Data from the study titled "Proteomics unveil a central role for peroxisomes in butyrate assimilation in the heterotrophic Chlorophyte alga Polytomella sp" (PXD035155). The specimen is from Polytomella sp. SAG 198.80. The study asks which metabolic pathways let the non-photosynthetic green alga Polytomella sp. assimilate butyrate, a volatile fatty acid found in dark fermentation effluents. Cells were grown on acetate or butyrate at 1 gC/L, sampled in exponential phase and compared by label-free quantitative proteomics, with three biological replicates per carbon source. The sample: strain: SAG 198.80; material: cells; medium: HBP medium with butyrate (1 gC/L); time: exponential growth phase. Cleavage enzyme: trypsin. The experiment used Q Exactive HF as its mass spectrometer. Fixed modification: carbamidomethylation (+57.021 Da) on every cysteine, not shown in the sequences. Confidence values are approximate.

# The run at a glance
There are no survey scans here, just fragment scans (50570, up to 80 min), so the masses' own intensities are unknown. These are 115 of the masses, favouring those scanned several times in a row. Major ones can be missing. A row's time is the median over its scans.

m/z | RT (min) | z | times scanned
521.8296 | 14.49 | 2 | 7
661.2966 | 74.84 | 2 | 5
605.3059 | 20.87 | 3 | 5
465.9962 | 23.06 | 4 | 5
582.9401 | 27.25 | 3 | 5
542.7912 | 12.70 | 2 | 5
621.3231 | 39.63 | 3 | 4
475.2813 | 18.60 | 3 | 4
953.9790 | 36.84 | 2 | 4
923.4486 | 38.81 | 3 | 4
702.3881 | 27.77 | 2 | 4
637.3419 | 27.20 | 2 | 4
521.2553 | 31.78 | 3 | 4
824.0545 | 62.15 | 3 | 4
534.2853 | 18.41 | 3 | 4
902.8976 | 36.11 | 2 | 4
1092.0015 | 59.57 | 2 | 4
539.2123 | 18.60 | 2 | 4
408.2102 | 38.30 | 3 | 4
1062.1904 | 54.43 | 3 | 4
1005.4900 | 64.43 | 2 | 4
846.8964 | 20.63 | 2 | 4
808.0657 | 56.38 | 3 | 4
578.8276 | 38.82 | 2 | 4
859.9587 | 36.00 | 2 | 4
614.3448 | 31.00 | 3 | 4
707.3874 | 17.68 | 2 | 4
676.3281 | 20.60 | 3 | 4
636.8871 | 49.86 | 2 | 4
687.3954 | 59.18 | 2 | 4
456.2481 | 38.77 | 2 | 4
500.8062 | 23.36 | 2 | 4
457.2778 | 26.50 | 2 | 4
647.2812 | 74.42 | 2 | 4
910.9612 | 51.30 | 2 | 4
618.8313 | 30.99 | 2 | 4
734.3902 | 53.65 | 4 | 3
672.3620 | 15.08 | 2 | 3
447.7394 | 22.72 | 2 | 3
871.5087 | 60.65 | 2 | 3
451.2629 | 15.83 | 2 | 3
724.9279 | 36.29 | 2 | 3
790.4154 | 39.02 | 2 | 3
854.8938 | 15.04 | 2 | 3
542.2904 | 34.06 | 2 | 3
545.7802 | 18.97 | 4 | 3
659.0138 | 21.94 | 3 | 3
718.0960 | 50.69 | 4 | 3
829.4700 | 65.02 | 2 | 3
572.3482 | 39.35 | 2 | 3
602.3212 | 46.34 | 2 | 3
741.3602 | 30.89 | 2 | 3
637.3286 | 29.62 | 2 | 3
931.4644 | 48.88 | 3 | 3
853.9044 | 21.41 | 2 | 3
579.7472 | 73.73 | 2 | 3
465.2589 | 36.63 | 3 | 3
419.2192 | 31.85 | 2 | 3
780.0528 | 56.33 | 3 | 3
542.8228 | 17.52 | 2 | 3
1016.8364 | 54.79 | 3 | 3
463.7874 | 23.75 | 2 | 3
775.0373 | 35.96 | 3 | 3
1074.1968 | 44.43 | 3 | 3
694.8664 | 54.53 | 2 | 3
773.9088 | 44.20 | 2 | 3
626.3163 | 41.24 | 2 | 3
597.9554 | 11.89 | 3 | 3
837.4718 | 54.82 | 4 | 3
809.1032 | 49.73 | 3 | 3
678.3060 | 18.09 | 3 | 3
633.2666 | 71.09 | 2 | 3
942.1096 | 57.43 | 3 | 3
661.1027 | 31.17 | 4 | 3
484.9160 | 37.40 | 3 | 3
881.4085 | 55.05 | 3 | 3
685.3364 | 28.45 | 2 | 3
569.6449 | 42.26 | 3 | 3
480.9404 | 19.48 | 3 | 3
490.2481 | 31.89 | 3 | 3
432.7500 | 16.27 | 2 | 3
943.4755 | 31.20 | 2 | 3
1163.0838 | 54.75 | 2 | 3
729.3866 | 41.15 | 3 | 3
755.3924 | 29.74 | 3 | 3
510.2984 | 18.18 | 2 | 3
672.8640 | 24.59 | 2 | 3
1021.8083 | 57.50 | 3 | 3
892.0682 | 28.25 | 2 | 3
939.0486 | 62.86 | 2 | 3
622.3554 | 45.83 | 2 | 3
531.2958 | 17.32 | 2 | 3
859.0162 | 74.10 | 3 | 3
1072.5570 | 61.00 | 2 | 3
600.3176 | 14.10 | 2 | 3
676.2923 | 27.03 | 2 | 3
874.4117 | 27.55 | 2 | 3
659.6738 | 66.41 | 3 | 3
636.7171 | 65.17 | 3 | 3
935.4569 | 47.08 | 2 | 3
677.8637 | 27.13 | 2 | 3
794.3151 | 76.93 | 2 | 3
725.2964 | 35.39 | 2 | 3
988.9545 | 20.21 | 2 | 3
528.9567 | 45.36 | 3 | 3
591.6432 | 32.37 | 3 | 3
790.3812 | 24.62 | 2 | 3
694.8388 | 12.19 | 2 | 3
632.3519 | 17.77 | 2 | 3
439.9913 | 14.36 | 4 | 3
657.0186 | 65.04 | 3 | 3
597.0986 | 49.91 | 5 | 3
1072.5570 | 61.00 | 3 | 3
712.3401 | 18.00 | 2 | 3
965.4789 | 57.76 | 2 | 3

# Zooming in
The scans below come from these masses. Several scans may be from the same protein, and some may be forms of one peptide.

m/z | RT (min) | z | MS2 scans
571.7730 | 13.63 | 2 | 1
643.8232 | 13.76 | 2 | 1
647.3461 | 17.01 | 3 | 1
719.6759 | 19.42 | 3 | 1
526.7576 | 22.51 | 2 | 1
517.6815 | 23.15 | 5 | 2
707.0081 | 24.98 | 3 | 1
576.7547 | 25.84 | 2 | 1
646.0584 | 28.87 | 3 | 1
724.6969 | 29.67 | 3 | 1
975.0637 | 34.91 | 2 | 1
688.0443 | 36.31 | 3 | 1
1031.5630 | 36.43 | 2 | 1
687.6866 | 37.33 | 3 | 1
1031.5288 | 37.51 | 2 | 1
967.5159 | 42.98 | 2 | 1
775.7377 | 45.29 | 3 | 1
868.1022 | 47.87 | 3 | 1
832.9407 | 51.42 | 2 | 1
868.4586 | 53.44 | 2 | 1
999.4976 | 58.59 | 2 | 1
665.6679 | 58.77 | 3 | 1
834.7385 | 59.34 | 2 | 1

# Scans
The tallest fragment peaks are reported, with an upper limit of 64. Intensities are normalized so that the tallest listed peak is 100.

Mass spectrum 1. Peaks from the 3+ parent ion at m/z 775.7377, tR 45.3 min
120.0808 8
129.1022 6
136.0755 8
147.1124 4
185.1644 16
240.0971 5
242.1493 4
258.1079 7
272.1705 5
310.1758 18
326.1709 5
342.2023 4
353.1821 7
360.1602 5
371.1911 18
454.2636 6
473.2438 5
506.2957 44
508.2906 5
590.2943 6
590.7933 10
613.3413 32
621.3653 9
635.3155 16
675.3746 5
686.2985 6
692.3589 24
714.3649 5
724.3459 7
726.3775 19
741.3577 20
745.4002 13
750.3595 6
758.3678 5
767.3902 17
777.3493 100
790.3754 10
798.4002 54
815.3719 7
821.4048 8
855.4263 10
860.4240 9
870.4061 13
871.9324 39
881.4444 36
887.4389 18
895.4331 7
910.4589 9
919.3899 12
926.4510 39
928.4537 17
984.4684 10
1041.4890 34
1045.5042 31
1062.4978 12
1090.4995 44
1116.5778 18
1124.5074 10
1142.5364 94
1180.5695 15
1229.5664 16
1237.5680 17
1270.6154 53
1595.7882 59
Candidate peptides: {"VLEQLFPDLKTDAEGYPVYK": 0.99}
Source protein: tRNA-binding domain-containing protein (PPAR00522_LOCUS20775, A0A7S0VRF5, Polytomella parva)
Ions assigned: 120.0808: F immonium, 129.1022: y1-H2O, 136.0755: Y immonium, 147.1124: y1, 185.1644: a2, 240.0971: int(EQ-H2O), 242.1493: int(QL), 258.1079: int(EQ), 310.1758: y2, 326.1709: int(PDL), 342.2023: b3, 353.1821: int(LEQ-H2O), 371.1911: int(LEQ), 454.2636: int(PDLK), 506.2957: y4, 692.3589: y12 2+, 726.3775: y6, 741.3577: y13-NH3 2+, 798.4002: y14 2+, 855.4263: y7, 871.9324: y15 2+, 910.4589: b16 2+, 926.4510: y8, 1041.4890: y9, 1124.5074: y10-H2O, 1142.5364: y10, 1270.6154: y11, 1595.7882: y14

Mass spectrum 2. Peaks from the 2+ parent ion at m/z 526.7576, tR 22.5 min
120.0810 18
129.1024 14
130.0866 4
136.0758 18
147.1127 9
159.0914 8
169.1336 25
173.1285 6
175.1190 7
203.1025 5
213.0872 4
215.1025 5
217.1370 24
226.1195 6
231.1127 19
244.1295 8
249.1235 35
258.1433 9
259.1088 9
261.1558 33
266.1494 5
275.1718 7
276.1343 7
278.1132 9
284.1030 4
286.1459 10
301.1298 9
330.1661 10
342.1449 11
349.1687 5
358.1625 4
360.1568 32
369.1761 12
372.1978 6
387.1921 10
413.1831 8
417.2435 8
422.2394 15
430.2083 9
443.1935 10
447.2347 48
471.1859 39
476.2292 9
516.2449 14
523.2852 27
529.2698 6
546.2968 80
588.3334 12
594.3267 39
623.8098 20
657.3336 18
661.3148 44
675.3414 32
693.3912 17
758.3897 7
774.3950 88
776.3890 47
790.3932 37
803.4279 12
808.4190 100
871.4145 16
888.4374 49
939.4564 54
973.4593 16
Candidate peptides: {"EFTEVWNK": 0.99}
Source protein: Mitochondrial ATP synthase subunit delta (PPAR00522_LOCUS737, E6PBK6, Polytomella parva)
Ions assigned: 120.0810: F immonium, 129.1024: y1-H2O, 130.0866: y1-NH3, 147.1127: y1, 159.0914: W immonium, 244.1295: y2-NH3, 249.1235: a2, 259.1088: b2-H2O, 261.1558: y2, 330.1661: int(TEV), 360.1568: b3-H2O, 430.2083: y3-NH3, 447.2347: y3, 516.2449: int(TEVW), 529.2698: y4-NH3, 546.2968: y4, 657.3336: y5-H2O, 675.3414: y5, 758.3897: y6-H2O, 776.3890: y6

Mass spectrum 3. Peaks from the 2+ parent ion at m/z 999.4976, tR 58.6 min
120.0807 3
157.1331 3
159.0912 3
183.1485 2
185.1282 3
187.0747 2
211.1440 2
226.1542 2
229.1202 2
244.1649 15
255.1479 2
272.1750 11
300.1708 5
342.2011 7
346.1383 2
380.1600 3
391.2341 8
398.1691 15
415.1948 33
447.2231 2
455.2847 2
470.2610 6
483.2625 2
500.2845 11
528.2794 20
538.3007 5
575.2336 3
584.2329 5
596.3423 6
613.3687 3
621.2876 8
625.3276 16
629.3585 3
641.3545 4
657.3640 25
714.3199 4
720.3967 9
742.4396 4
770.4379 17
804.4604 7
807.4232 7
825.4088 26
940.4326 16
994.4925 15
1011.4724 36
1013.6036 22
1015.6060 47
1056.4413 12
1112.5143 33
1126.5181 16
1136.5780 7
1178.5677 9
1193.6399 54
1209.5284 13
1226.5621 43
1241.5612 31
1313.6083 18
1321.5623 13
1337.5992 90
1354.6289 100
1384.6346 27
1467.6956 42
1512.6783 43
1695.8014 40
Candidate peptides: {"WLDLIQNTADAESFFPK at M+3": 0.99}
Source protein: tRNA-binding domain-containing protein (PPAR00522_LOCUS20775, A0A7S0VRF5, Polytomella parva)
Ions assigned: 120.0807: F immonium, 159.0912: W immonium, 226.1542: y2-H2O, 244.1649: y2, 272.1750: a2, 300.1708: b2, 342.2011: int(LDL), 391.2341: y3, 415.1948: b3, 455.2847: int(LDLI), 470.2610: int(DLIQ), 500.2845: a4, 528.2794: b4, 538.3007: y4, 613.3687: a5, 625.3276: y5, 641.3545: b5, 825.4088: y7, 940.4326: y8, 1011.4724: y9, 1112.5143: y10, 1209.5284: y11-NH3, 1226.5621: y11, 1337.5992: y12-NH3, 1354.6289: y12, 1467.6956: y13, 1695.8014: y15

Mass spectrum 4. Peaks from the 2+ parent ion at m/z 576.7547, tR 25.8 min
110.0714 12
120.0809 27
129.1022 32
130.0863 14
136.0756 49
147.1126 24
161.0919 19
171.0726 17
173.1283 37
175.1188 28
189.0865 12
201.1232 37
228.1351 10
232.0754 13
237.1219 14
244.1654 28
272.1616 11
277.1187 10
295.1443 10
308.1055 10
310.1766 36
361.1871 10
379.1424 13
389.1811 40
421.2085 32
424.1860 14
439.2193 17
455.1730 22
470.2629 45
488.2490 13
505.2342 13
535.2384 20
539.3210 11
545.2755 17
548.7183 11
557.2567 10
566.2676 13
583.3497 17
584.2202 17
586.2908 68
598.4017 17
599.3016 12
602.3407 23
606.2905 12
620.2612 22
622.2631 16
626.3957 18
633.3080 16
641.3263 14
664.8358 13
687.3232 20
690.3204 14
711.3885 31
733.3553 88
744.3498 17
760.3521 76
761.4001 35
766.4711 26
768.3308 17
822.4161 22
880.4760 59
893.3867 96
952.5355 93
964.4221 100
Candidate peptides: {"TSACFFEYK": 0.99}
Source protein: tRNA-binding domain-containing protein (PPAR00522_LOCUS13356, A0A7S0YII0, Polytomella parva)
Ions assigned: 120.0809: F immonium, 129.1022: y1-H2O, 130.0863: y1-NH3, 136.0756: Y immonium, 147.1126: y1, 161.0919: a2, 189.0865: b2, 310.1766: y2, 379.1424: int(ACF), 421.2085: y3-H2O, 424.1860: int(FFE), 439.2193: y3, 455.1730: int(CFF), 584.2202: int(CFFE), 586.2908: y4, 733.3553: y5, 893.3867: y6, 964.4221: y7

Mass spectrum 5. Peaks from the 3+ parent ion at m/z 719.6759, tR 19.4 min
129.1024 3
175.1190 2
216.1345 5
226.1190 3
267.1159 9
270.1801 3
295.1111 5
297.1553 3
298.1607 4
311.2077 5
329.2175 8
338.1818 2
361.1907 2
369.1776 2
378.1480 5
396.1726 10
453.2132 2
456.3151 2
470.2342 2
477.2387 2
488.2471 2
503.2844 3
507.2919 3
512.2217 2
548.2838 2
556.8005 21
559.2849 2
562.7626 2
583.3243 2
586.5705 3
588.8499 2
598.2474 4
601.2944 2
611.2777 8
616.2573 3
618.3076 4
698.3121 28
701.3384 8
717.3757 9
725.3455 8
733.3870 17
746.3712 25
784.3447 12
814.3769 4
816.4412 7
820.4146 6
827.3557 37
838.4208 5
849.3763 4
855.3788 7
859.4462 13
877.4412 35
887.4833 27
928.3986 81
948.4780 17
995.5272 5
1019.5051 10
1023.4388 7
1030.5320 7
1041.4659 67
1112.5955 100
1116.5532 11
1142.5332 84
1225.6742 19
Candidate peptides: {"APADSSSPAAEGPAAGSPEAAFAK": 0.90}
Source protein: tRNA-binding domain-containing protein (PPAR00522_LOCUS13356, A0A7S0YII0, Polytomella parva)
Ions assigned: 129.1024: y1-H2O, 226.1190: int(GPA), 297.1553: int(GPAA), 369.1776: int(PAAE), 507.2919: y5, 598.2474: b7-H2O, 616.2573: b7, 733.3870: y7, 784.3447: b9, 820.4146: y8, 855.3788: b10, 877.4412: y9, 948.4780: y10, 1019.5051: y11, 1023.4388: b12-H2O, 1116.5532: y12
Likely co-fragmented peptide: MYTLTESGSEYR (2+, m/z 718.82): 175.1190: y1, 295.1111: b2, 338.1818: y2, 611.2777: y5, 698.3121: y6, 827.3557: y7, 928.3986: y8, 1142.5332: y10

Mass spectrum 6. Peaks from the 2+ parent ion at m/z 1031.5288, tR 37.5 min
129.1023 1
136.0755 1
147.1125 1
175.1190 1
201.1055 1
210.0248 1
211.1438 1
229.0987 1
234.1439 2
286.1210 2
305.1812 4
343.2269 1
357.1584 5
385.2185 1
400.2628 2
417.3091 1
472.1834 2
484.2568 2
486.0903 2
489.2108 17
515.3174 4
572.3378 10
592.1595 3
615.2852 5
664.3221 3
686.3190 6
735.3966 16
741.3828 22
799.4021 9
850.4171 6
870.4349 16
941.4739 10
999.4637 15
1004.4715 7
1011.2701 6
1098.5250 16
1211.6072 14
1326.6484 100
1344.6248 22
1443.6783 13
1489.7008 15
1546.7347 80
Candidate peptides: {"LRDQLDEEVLDYGPLASK at M+1": 0.99}
Source protein: MI domain-containing protein (PPAR00522_LOCUS18303, A0A7S0VDS0, Polytomella parva)
Ions assigned: 129.1023: y1-H2O, 136.0755: Y immonium, 147.1125: y1, 211.1438: int(PL), 234.1439: y2, 305.1812: y3, 385.2185: b3, 400.2628: y4-H2O, 515.3174: y5, 572.3378: y6, 735.3966: y7, 741.3828: b6, 850.4171: y8, 870.4349: b7, 999.4637: b8, 1098.5250: b9, 1211.6072: b10, 1326.6484: b11, 1489.7008: b12, 1546.7347: b13

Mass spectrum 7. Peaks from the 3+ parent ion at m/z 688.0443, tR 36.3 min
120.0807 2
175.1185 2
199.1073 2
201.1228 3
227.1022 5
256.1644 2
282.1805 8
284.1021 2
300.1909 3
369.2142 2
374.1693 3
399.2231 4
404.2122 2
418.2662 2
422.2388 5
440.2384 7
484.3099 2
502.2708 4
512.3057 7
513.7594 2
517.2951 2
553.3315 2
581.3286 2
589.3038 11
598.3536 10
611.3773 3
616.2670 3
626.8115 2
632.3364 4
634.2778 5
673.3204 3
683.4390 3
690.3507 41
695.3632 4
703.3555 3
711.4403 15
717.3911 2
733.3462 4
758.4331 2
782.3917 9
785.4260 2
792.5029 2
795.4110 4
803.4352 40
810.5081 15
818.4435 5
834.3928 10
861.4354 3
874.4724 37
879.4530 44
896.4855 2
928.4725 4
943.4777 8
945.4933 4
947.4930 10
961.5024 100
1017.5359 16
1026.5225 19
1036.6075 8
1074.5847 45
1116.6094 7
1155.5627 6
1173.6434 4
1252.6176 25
Candidate peptides: {"KAPSTLIVPEFPSNYTAVK": 0.99}
Source protein: Mitochondrial ATP synthase subunit delta (PPAR00522_LOCUS737, E6PBK6, Polytomella parva)
Ions assigned: 120.0807: F immonium, 201.1228: y4-NH3 2+, 300.1909: y3-NH3, 374.1693: int(PEF), 399.2231: int(PSTL), 418.2662: y4, 440.2384: y8 2+, 512.3057: int(PSTLI), 513.7594: y9 2+, 581.3286: y5, 598.3536: b6, 611.3773: int(PSTLIV), 626.8115: y11 2+, 634.2778: int(PSNYTA), 683.4390: a7, 695.3632: y6, 711.4403: b7, 782.3917: y7, 792.5029: b8-H2O, 810.5081: b8, 861.4354: y8-H2O, 874.4724: y16-H2O 2+, 879.4530: y8, 1026.5225: y9, 1036.6075: b10, 1155.5627: y10, 1252.6176: y11

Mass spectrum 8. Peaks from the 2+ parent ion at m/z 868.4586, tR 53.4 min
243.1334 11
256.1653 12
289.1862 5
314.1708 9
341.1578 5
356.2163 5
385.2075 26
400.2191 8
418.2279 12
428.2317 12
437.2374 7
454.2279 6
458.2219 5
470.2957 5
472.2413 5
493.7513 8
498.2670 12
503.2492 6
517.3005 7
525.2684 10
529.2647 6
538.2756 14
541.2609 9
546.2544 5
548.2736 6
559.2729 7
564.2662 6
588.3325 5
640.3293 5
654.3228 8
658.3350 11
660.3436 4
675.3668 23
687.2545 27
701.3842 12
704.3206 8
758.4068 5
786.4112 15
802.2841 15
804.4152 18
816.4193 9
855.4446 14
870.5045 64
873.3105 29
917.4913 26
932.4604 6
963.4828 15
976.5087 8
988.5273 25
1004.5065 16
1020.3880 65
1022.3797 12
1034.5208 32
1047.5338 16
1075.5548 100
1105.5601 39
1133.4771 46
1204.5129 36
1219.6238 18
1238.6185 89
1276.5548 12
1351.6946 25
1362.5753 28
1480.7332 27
Candidate peptides: {"AAIELYSALESAVEAKA": 0.99}
Source protein: Mitochondrial ATP synthase subunit delta (PPAR00522_LOCUS737, E6PBK6, Polytomella parva)
Ions assigned: 243.1334: int(IE), 256.1653: b3, 289.1862: y3, 314.1708: int(AIE), 356.2163: int(IEL), 385.2075: b4, 400.2191: y4-H2O, 418.2279: y4, 517.3005: y5, 538.2756: y11 2+, 588.3325: y6, 658.3350: y7-NH3, 675.3668: y7, 786.4112: y8-H2O, 804.4152: y8, 917.4913: y9, 988.5273: y10, 1075.5548: y11, 1219.6238: b12, 1238.6185: y12, 1351.6946: y13, 1480.7332: y14

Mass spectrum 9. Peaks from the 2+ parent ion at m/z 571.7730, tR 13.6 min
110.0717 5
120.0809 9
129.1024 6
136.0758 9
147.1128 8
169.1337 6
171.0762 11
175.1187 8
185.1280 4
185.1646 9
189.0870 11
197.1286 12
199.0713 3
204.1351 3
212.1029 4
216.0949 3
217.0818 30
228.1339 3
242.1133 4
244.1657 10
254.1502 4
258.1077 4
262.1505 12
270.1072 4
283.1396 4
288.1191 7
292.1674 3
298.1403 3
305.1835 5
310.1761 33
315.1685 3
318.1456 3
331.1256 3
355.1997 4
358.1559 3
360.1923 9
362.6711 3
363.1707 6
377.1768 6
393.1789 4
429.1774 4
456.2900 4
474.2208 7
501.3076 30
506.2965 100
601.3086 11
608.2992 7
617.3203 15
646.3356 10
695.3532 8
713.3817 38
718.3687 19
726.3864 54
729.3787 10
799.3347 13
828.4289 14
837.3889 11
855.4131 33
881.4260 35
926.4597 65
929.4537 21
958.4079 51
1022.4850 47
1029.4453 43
Relative to scan 1, the neutral mass is about 1182.66 Da lighter. Shared peaks include that scan's y1, y2, y4, y6 and y8.
Candidate peptides: {"TDAEGYPVYK": 0.99}
Source protein: tRNA-binding domain-containing protein (PPAR00522_LOCUS20775, A0A7S0VRF5, Polytomella parva)
Ions assigned: 129.1024: y1-H2O, 136.0758: Y immonium, 147.1128: y1, 189.0870: a2, 199.0713: b2-H2O, 217.0818: b2, 258.1077: int(AEG), 270.1072: b3-H2O, 288.1191: b3, 292.1674: y2-H2O, 310.1761: y2, 318.1456: int(GYP), 360.1923: int(YPV), 506.2965: y4, 726.3864: y6, 926.4597: y8

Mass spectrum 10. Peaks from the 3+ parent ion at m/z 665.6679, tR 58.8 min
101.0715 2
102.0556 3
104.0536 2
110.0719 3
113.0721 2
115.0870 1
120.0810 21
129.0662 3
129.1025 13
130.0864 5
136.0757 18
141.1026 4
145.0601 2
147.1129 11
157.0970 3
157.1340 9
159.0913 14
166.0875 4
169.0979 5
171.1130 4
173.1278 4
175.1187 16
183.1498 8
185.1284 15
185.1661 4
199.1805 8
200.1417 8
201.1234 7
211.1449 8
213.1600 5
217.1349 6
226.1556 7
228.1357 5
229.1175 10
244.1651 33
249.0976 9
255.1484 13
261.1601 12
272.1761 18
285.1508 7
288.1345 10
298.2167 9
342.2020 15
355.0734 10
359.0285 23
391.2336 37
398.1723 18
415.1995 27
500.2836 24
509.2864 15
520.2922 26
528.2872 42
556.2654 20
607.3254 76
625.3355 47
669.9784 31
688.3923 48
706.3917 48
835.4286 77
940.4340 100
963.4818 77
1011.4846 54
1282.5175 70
Candidate peptides: {"WLDLIQNTADAESFFPK": 0.99}
Source protein: tRNA-binding domain-containing protein (PPAR00522_LOCUS20775, A0A7S0VRF5, Polytomella parva)
Ions assigned: 101.0715: Q immonium, 102.0556: E immonium, 120.0810: F immonium, 129.1025: y1-H2O, 130.0864: y1-NH3, 147.1129: y1, 159.0913: W immonium, 226.1556: y2-H2O, 244.1651: y2, 272.1761: a2, 342.2020: int(LDL), 391.2336: y3, 415.1995: b3, 500.2836: a4, 520.2922: y4-H2O, 528.2872: b4, 607.3254: y5-H2O, 625.3355: y5, 940.4340: y8, 1011.4846: y9

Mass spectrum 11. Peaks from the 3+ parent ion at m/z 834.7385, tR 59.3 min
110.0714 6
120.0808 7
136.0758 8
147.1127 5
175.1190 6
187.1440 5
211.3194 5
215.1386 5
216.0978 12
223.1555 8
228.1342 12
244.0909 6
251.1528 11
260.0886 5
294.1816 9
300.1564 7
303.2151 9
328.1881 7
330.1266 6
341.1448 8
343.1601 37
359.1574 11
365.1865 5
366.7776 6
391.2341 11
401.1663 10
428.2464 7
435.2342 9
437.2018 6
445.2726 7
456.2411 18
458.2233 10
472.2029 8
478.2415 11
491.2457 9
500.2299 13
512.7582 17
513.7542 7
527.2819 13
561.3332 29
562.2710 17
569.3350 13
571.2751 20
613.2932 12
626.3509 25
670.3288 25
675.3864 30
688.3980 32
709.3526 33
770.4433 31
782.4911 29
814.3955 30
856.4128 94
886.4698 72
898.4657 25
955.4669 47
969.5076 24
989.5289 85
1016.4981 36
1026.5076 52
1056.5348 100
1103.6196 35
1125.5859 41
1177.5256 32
Candidate peptides: {"DGSVVCGSNQGLSAISLFFAEQSK at M+1": 0.85}
Source protein: tRNA-binding domain-containing protein (PPAR00522_LOCUS20775, A0A7S0VRF5, Polytomella parva)
Ions assigned: 120.0808: F immonium, 147.1127: y1, 260.0886: b3, 341.1448: b4-H2O, 359.1574: b4, 458.2233: b5, 491.2457: y4, 709.3526: y6, 856.4128: y7, 969.5076: y8, 1056.5348: y9

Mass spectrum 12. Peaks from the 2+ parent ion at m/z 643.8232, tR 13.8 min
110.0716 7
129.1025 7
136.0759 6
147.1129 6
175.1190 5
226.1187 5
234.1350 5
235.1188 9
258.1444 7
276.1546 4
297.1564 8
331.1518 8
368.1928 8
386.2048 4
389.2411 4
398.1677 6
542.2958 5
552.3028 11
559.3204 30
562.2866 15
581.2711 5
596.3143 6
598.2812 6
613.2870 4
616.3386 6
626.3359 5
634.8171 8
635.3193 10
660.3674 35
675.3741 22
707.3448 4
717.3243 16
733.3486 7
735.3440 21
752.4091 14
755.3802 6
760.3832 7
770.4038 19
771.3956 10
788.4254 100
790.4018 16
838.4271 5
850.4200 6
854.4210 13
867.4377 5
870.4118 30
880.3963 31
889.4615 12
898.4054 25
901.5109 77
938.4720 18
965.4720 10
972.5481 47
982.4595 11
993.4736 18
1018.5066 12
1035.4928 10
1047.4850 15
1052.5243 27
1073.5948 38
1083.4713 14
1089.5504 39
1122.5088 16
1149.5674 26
Candidate peptides: {"HPNADSLYLEK": 0.99}
Source protein: tRNA-binding domain-containing protein (PPAR00522_LOCUS20775, A0A7S0VRF5, Polytomella parva)
Ions assigned: 110.0716: H immonium, 129.1025: y1-H2O, 136.0759: Y immonium, 147.1129: y1, 235.1188: b2, 258.1444: y2-H2O, 276.1546: y2, 331.1518: b3-H2O, 368.1928: y6-NH3 2+, 389.2411: y3, 398.1677: int(PNAD), 552.3028: y4, 598.2812: int(PNADSL), 634.8171: precursor-H2O 2+, 635.3193: precursor-NH3 2+, 707.3448: a7, 717.3243: b7-H2O, 735.3440: b7, 752.4091: y6, 850.4200: y7-NH3, 867.4377: y7, 870.4118: a8, 880.3963: b8-H2O, 898.4054: b8, 938.4720: y8, 993.4736: b9-H2O, 1035.4928: y9-NH3, 1052.5243: y9, 1122.5088: b10-H2O, 1149.5674: y10

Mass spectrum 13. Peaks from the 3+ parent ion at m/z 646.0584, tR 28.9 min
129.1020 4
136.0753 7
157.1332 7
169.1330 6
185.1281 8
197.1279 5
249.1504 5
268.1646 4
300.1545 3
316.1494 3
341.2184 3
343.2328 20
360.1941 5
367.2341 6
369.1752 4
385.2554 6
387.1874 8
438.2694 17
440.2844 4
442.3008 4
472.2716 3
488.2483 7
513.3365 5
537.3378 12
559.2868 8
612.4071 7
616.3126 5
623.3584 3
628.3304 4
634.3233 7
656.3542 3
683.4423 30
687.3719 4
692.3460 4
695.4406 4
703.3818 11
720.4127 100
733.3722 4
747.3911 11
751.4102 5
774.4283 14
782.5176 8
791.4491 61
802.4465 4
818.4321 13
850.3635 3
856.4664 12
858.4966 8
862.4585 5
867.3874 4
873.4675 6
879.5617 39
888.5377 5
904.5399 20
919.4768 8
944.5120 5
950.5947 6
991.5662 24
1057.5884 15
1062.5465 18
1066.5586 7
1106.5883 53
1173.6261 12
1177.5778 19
Candidate peptides: {"LAVSKPVYQAPVAVAVPVK": 0.99}
Source protein: tRNA-binding domain-containing protein (PPAR00522_LOCUS20775, A0A7S0VRF5, Polytomella parva)
Ions assigned: 129.1020: y1-H2O, 136.0753: Y immonium, 157.1332: a2, 185.1281: b2, 268.1646: int(APV), 341.2184: int(VAVA), 343.2328: y3, 367.2341: int(PVAV), 438.2694: int(PVAVA), 440.2844: y9 2+, 442.3008: y4, 488.2483: int(PVYQ), 513.3365: y5, 537.3378: int(PVAVAV), 559.2868: int(PVYQA), 612.4071: y6, 683.4423: y7, 695.4406: b7, 782.5176: y8, 858.4966: b8, 879.5617: y9, 950.5947: y10, 1057.5884: b10

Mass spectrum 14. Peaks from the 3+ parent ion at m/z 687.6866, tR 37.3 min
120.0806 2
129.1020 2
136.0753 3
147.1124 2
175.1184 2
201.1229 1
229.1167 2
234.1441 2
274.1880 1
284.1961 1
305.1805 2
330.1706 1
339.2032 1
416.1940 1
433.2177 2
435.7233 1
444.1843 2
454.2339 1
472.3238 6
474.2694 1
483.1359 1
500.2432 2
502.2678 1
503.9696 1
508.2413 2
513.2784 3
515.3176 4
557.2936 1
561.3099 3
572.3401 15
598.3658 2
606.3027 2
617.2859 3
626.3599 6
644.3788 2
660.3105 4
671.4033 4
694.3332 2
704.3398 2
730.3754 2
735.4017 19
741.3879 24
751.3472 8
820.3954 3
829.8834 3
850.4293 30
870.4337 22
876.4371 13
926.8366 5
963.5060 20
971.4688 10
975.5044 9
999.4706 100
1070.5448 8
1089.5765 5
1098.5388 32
Candidate peptides: {"LRDQLDEEVLDYGPLASK": 0.99}
Source protein: MI domain-containing protein (PPAR00522_LOCUS18303, A0A7S0VDS0, Polytomella parva)
Ions assigned: 129.1020: y1-H2O, 136.0753: Y immonium, 147.1124: y1, 201.1229: y4-NH3 2+, 229.1167: int(LD), 234.1441: y2, 305.1805: y3, 339.2032: int(GPLA), 435.7233: b7 2+, 500.2432: b8 2+, 513.2784: b4, 515.3176: y5, 572.3401: y6, 598.3658: a5, 626.3599: b5, 735.4017: y7, 741.3879: b6, 850.4293: y8, 870.4337: b7, 963.5060: y9, 999.4706: b8, 1070.5448: a9, 1098.5388: b9

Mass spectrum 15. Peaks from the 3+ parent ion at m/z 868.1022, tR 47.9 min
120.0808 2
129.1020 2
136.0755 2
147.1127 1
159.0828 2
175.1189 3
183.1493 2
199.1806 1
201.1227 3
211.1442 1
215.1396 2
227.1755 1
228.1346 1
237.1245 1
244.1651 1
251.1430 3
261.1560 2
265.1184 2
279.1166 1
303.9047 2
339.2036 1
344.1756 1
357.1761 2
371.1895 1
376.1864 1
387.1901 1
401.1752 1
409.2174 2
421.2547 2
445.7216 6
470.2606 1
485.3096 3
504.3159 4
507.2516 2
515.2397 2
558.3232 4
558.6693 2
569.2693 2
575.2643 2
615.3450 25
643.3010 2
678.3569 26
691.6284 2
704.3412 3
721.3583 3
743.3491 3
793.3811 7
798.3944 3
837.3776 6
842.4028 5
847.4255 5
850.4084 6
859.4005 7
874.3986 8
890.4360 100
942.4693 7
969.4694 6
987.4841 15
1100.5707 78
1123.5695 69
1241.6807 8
Candidate peptides: {"LAGEVSEGMILSADQPLPDGAEFVR at M+1": 0.90}
Source protein: tRNA-binding domain-containing protein (PPAR00522_LOCUS13356, A0A7S0YII0, Polytomella parva)
Ions assigned: 120.0808: F immonium, 175.1189: y1, 183.1493: int(PL-CO), 199.1806: int(IL-CO), 201.1227: int(LS), 211.1442: int(PL), 227.1755: int(IL), 339.2036: int(QPL), 357.1761: int(AGEV), 371.1895: b4, 376.1864: int(EFV), 387.1901: int(LSAD), 421.2547: y3, 445.7216: y8 2+, 470.2606: b5, 678.3569: y6, 743.3491: b8, 793.3811: y7, 874.3986: b9, 890.4360: y8, 969.4694: b10-H2O, 987.4841: b10, 1100.5707: b11

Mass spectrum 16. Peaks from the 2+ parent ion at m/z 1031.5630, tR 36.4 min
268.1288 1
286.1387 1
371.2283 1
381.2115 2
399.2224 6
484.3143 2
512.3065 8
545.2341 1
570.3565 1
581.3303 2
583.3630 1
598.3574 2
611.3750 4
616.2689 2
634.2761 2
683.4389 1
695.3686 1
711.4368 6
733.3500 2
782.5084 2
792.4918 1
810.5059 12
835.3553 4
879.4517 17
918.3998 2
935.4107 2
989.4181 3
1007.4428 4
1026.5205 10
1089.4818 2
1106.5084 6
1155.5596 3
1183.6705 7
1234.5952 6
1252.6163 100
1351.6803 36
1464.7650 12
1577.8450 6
The same neutral mass as scan 7, in a different charge state and at about the same time. Shared peaks include that scan's b7, b8, y5, y6, y8, y9, y10 and y11.
Candidate peptides: {"KAPSTLIVPEFPSNYTAVK": 0.99}
Source protein: Mitochondrial ATP synthase subunit delta (PPAR00522_LOCUS737, E6PBK6, Polytomella parva)
Ions assigned: 268.1288: int(PST-H2O), 286.1387: int(PST), 399.2224: int(PSTL), 512.3065: int(PSTLI), 570.3565: a6, 581.3303: y5, 598.3574: b6, 611.3750: int(PSTLIV), 634.2761: int(PSNYTA), 683.4389: a7, 695.3686: y6, 711.4368: b7, 782.5084: a8, 792.4918: b8-H2O, 810.5059: b8, 879.4517: y8, 1026.5205: y9, 1155.5596: y10, 1183.6705: b11, 1234.5952: y11-H2O, 1252.6163: y11, 1351.6803: y12, 1464.7650: y13, 1577.8450: y14

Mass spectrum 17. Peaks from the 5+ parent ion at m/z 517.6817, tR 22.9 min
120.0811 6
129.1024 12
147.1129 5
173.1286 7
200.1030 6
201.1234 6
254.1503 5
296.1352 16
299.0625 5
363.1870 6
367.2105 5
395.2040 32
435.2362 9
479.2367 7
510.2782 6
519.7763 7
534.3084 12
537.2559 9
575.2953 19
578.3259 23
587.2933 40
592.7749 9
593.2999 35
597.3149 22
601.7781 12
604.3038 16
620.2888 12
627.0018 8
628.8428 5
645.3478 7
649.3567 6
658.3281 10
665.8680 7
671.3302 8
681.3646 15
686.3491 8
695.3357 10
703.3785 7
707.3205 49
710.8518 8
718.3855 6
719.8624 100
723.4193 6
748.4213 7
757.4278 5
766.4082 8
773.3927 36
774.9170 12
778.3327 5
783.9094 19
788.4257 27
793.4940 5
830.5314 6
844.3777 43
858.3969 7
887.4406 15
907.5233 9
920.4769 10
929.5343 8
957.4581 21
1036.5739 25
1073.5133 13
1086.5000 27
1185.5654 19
Candidate peptides: {"ASHVPTIAQLKPGVVELHSGAESEK": 0.99}
Source protein: Mitochondrial ATP synthase subunit delta (PPAR00522_LOCUS737, E6PBK6, Polytomella parva)
Ions assigned: 129.1024: y1-H2O, 147.1129: y1, 200.1030: int(AQ), 254.1503: int(PGV), 296.1352: b3, 363.1870: y3, 367.2105: a4, 395.2040: b4, 435.2362: int(HVPT), 479.2367: y9 2+, 575.2953: b6-H2O, 593.2999: b6, 620.2888: y6, 627.0018: y18 3+, 671.3302: y13 2+, 707.3205: y7, 710.8518: y14-H2O 2+, 719.8624: y14 2+, 783.9094: y15 2+, 844.3777: y8, 957.4581: y9, 1086.5000: y10, 1185.5654: y11

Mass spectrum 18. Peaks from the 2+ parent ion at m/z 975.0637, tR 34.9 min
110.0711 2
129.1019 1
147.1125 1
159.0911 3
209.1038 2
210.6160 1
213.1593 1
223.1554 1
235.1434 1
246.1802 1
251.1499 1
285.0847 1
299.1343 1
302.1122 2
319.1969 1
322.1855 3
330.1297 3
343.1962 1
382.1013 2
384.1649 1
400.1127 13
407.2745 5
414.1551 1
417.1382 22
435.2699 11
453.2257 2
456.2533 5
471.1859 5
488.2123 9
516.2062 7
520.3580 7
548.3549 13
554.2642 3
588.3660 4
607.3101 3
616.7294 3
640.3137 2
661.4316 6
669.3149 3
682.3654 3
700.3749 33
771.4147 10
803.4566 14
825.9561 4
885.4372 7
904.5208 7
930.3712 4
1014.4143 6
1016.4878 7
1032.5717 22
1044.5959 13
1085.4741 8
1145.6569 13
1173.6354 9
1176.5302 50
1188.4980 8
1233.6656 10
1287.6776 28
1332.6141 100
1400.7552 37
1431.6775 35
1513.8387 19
Candidate peptides: {"LLAHLLNEGAISQTQLVK at M+1": 0.99}
Source protein: MI domain-containing protein (PPAR00522_LOCUS18303, A0A7S0VDS0, Polytomella parva)
Ions assigned: 110.0711: H immonium, 129.1019: y1-H2O, 147.1125: y1, 246.1802: y2, 322.1855: int(LAH), 343.1962: int(TQL), 407.2745: a4, 435.2699: b4, 520.3580: a5, 548.3549: b5, 588.3660: y5, 661.4316: b6, 803.4566: y7, 825.9561: y15 2+, 904.5208: b8, 1032.5717: b10, 1044.5959: y10, 1145.6569: b11, 1173.6354: y11, 1287.6776: y12, 1400.7552: y13, 1513.8387: y14

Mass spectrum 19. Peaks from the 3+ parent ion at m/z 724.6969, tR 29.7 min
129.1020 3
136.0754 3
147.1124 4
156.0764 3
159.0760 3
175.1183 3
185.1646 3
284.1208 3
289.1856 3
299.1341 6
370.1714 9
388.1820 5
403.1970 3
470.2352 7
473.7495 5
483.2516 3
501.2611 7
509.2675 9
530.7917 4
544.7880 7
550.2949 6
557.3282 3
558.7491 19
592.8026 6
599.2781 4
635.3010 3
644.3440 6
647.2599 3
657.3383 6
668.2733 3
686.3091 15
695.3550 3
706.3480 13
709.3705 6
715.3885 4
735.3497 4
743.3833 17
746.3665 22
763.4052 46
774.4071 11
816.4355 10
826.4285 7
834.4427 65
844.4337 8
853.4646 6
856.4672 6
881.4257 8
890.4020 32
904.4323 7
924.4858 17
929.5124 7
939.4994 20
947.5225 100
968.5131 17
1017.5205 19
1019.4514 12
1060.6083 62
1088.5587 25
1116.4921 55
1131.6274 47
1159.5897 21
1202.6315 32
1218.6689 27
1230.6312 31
Candidate peptides: {"LVTDKGEITVPEGFSEGSGIH": 0.99}
Source protein: tRNA-binding domain-containing protein (PPAR00522_LOCUS13356, A0A7S0YII0, Polytomella parva)
Ions assigned: 156.0764: y1, 185.1646: a2, 284.1208: int(PEG), 470.2352: y5, 557.3282: b5, 558.7491: y11 2+, 599.2781: y6, 686.3091: y7, 706.3480: y14-H2O 2+, 856.4672: b8, 890.4020: y9, 1116.4921: y11

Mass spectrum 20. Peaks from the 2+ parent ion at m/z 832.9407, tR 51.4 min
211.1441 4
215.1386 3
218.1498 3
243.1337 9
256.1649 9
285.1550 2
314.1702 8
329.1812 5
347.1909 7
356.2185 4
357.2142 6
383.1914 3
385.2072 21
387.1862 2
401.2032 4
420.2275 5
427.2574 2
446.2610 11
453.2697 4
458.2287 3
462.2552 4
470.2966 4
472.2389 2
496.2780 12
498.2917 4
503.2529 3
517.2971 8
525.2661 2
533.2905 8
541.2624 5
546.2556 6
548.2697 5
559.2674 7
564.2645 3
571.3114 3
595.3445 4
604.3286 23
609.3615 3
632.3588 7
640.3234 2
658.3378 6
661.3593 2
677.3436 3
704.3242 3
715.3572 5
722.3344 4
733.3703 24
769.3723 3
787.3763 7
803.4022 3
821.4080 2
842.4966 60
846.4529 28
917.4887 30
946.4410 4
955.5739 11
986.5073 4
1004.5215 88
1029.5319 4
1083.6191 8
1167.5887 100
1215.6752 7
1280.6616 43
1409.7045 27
Compared with scan 8, this peptide measures about 71.04 Da lighter. The peaks in common include scan 8's b3 and b4. Shifted by that mass: that scan's y3 to 218.1498 (y2 here), y4 to 347.1909 (y3 here), y5 to 446.2610 (y4 here), y6 to 517.2971 (y5 here), y7 to 604.3286 (y6 here).
Candidate peptides: {"AAIELYSALESAVEAK": 0.99}
Source protein: Mitochondrial ATP synthase subunit delta (PPAR00522_LOCUS737, E6PBK6, Polytomella parva)
Ions assigned: 215.1386: int(IE-CO), 218.1498: y2, 243.1337: int(IE), 256.1649: b3, 314.1702: int(AIE), 329.1812: y3-H2O, 347.1909: y3, 356.2185: int(IEL), 357.2142: a4, 385.2072: b4, 387.1862: int(ESAV), 401.2032: int(SALE), 427.2574: int(AIEL), 446.2610: y4, 470.2966: a5, 498.2917: b5, 517.2971: y5, 604.3286: y6, 661.3593: b6, 715.3572: y7-H2O, 733.3703: y7, 846.4529: y8, 917.4887: y9, 986.5073: y10-H2O, 1004.5215: y10, 1167.5887: y11, 1280.6616: y12, 1409.7045: y13

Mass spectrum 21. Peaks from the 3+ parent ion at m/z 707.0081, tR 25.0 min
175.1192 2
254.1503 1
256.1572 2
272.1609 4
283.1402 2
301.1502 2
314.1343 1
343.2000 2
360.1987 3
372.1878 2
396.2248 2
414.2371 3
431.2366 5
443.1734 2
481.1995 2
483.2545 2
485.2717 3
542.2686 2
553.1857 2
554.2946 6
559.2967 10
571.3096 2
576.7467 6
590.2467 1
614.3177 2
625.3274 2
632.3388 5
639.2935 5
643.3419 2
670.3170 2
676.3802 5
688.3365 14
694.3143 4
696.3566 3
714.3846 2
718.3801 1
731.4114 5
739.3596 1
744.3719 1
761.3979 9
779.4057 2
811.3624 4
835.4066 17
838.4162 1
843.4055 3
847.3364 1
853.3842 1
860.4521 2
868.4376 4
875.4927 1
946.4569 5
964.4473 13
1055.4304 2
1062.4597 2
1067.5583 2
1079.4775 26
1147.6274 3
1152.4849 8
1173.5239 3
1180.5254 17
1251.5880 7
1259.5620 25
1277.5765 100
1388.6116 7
Candidate peptides: {"SALAAASAAQPTDEFEQAANR": 0.99}
Source protein: Mitochondrial ATP synthase subunit delta (PPAR00522_LOCUS737, E6PBK6, Polytomella parva)
Ions assigned: 175.1192: y1, 254.1503: b3-H2O, 272.1609: b3, 301.1502: int(AAAS), 314.1343: int(PTD), 343.2000: b4, 360.1987: y3, 396.2248: b5-H2O, 414.2371: b5, 431.2366: y4, 485.2717: b6, 542.2686: y5-NH3, 554.2946: b7-H2O, 559.2967: y5, 590.2467: int(PTDEF), 625.3274: b8-H2O, 639.2935: y11 2+, 643.3419: b8, 688.3365: y6, 694.3143: y12-H2O 2+, 714.3846: b9, 835.4066: y7, 853.3842: y16 2+, 964.4473: y8, 1062.4597: y9-NH3, 1079.4775: y9, 1180.5254: y10, 1259.5620: y11-H2O, 1277.5765: y11, 1388.6116: y12-NH3

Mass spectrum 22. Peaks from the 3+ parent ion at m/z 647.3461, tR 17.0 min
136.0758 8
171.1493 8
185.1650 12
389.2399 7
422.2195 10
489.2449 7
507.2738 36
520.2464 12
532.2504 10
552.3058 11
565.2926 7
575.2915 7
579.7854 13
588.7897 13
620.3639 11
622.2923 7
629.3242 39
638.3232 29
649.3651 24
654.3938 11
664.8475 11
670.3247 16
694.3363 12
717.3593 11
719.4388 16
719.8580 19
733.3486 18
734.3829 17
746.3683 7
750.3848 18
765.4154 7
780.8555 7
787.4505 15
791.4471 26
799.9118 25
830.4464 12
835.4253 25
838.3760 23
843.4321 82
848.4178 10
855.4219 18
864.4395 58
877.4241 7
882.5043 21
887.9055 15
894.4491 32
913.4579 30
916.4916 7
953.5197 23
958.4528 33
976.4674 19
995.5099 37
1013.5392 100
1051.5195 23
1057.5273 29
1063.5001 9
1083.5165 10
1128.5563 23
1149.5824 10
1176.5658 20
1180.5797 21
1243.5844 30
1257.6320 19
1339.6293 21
Against scan 12, this peptide measures about 653.38 Da heavier. Shared peaks include that scan's y3, y4 and y10.
Candidate peptides: {"IVEVGRHPNADSLYLEK": 0.99}
Source protein: tRNA-binding domain-containing protein (PPAR00522_LOCUS20775, A0A7S0VRF5, Polytomella parva)
Ions assigned: 136.0758: Y immonium, 185.1650: a2, 389.2399: y3, 552.3058: y4, 575.2915: y10 2+, 629.3242: b12-H2O 2+, 638.3232: b12 2+, 654.3938: b6, 750.3848: y13 2+, 791.4471: b7, 799.9118: y14 2+, 855.4219: y15-H2O 2+, 864.4395: y15 2+, 1149.5824: y10, 1257.6320: b12-H2O

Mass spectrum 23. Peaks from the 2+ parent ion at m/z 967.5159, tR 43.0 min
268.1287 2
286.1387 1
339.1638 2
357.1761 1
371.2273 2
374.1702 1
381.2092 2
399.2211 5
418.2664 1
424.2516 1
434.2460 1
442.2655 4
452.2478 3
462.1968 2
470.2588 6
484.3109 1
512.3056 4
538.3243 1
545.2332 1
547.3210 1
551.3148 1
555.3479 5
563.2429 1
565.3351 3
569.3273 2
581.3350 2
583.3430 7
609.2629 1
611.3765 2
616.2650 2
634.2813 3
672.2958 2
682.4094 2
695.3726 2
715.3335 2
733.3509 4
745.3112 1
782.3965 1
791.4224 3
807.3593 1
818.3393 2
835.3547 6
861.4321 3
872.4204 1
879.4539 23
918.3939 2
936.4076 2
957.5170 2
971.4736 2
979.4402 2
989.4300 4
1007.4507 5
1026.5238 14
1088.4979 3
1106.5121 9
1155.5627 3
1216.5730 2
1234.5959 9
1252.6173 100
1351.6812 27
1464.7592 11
Relative to scan 7, the neutral mass is about 128.09 Da lighter. The peaks in common include scan 7's y4, y5, y6, y7, y8, y9, y10 and y11. Shifted by that mass: that scan's b6 to 470.2588 (b5 here), b7 to 583.3430 (b6 here), b8 to 682.4094 (b7 here).
Candidate peptides: {"APSTLIVPEFPSNYTAVK": 0.99}
Source protein: Mitochondrial ATP synthase subunit delta (PPAR00522_LOCUS737, E6PBK6, Polytomella parva)
Ions assigned: 268.1287: int(PST-H2O), 286.1387: int(PST), 339.1638: b4-H2O, 357.1761: b4, 374.1702: int(PEF), 399.2211: int(PSTL), 418.2664: y4, 442.2655: a5, 452.2478: b5-H2O, 462.1968: int(PSNY), 470.2588: b5, 512.3056: int(PSTLI), 555.3479: a6, 563.2429: int(PSNYT), 565.3351: b6-H2O, 581.3350: y5, 583.3430: b6, 611.3765: int(PSTLIV), 634.2813: int(PSNYTA), 672.2958: int(PEFPSN), 682.4094: b7, 695.3726: y6, 782.3965: y7, 861.4321: y8-H2O, 879.4539: y8, 1026.5238: y9, 1155.5627: y10, 1234.5959: y11-H2O, 1252.6173: y11, 1351.6812: y12, 1464.7592: y13

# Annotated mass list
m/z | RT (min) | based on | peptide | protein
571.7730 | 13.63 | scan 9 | TDAEGYPVYK | tRNA-binding domain-containing protein (A0A7S0VRF5)
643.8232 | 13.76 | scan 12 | HPNADSLYLEK | tRNA-binding domain-containing protein (A0A7S0VRF5)
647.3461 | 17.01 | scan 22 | IVEVGRHPNADSLYLEK | tRNA-binding domain-containing protein (A0A7S0VRF5)
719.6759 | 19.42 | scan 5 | APADSSSPAAEGPAAGSPEAAFAK | tRNA-binding domain-containing protein (A0A7S0YII0)
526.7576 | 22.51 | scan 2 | EFTEVWNK | Mitochondrial ATP synthase subunit delta (E6PBK6)
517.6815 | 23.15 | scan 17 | ASHVPTIAQLKPGVVELHSGAESEK | Mitochondrial ATP synthase subunit delta (E6PBK6)
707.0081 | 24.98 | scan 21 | SALAAASAAQPTDEFEQAANR | Mitochondrial ATP synthase subunit delta (E6PBK6)
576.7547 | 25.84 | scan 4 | TSACFFEYK | tRNA-binding domain-containing protein (A0A7S0YII0)
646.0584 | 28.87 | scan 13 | LAVSKPVYQAPVAVAVPVK | tRNA-binding domain-containing protein (A0A7S0VRF5)
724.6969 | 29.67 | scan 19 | LVTDKGEITVPEGFSEGSGIH | tRNA-binding domain-containing protein (A0A7S0YII0)
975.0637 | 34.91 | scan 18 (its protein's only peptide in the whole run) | LLAHLLNEGAISQTQLVK at M+1 | MI domain-containing protein (A0A7S0VDS0) (rests on one peptide)
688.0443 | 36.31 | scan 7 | KAPSTLIVPEFPSNYTAVK | Mitochondrial ATP synthase subunit delta (E6PBK6)
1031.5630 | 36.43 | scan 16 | KAPSTLIVPEFPSNYTAVK | Mitochondrial ATP synthase subunit delta (E6PBK6)
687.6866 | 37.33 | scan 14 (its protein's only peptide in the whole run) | LRDQLDEEVLDYGPLASK | MI domain-containing protein (A0A7S0VDS0) (rests on one peptide)
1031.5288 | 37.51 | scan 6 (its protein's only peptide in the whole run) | LRDQLDEEVLDYGPLASK at M+1 | MI domain-containing protein (A0A7S0VDS0) (rests on one peptide)
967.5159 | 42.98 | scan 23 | APSTLIVPEFPSNYTAVK | Mitochondrial ATP synthase subunit delta (E6PBK6)
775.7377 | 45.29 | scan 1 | VLEQLFPDLKTDAEGYPVYK | tRNA-binding domain-containing protein (A0A7S0VRF5)
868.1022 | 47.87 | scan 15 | LAGEVSEGMILSADQPLPDGAEFVR at M+1 | tRNA-binding domain-containing protein (A0A7S0YII0)
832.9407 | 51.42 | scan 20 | AAIELYSALESAVEAK | Mitochondrial ATP synthase subunit delta (E6PBK6)
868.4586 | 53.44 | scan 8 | AAIELYSALESAVEAKA | Mitochondrial ATP synthase subunit delta (E6PBK6)
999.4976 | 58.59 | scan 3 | WLDLIQNTADAESFFPK at M+3 | tRNA-binding domain-containing protein (A0A7S0VRF5)
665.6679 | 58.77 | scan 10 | WLDLIQNTADAESFFPK | tRNA-binding domain-containing protein (A0A7S0VRF5)
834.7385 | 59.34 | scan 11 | DGSVVCGSNQGLSAISLFFAEQSK at M+1 | tRNA-binding domain-containing protein (A0A7S0VRF5)

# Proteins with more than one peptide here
- Scans 1, 3, 9, 10, 11, 12, 13 and 22: 7 peptides of tRNA-binding domain-containing protein (PPAR00522_LOCUS20775, A0A7S0VRF5, Polytomella parva). These scans cover residues 64-87, 166-201, 314-330 and 424-443 of its 464 residues.
- Scans 2, 7, 8, 16, 17, 20, 21 and 23: 7 peptides of Mitochondrial ATP synthase subunit delta (PPAR00522_LOCUS737, E6PBK6, Polytomella parva). These scans cover residues 32-58, 102-126 and 162-199 of its 199 residues.
- Scans 4, 5, 15 and 19: 4 peptides of tRNA-binding domain-containing protein (PPAR00522_LOCUS13356, A0A7S0YII0, Polytomella parva). These scans cover residues 77-100, 164-188 and 236-265 of its 265 residues.
- Scans 6, 14 and 18: 2 peptides of MI domain-containing protein (PPAR00522_LOCUS18303, A0A7S0VDS0, Polytomella parva). These scans cover residues 138-155 and 160-177 of its 195 residues.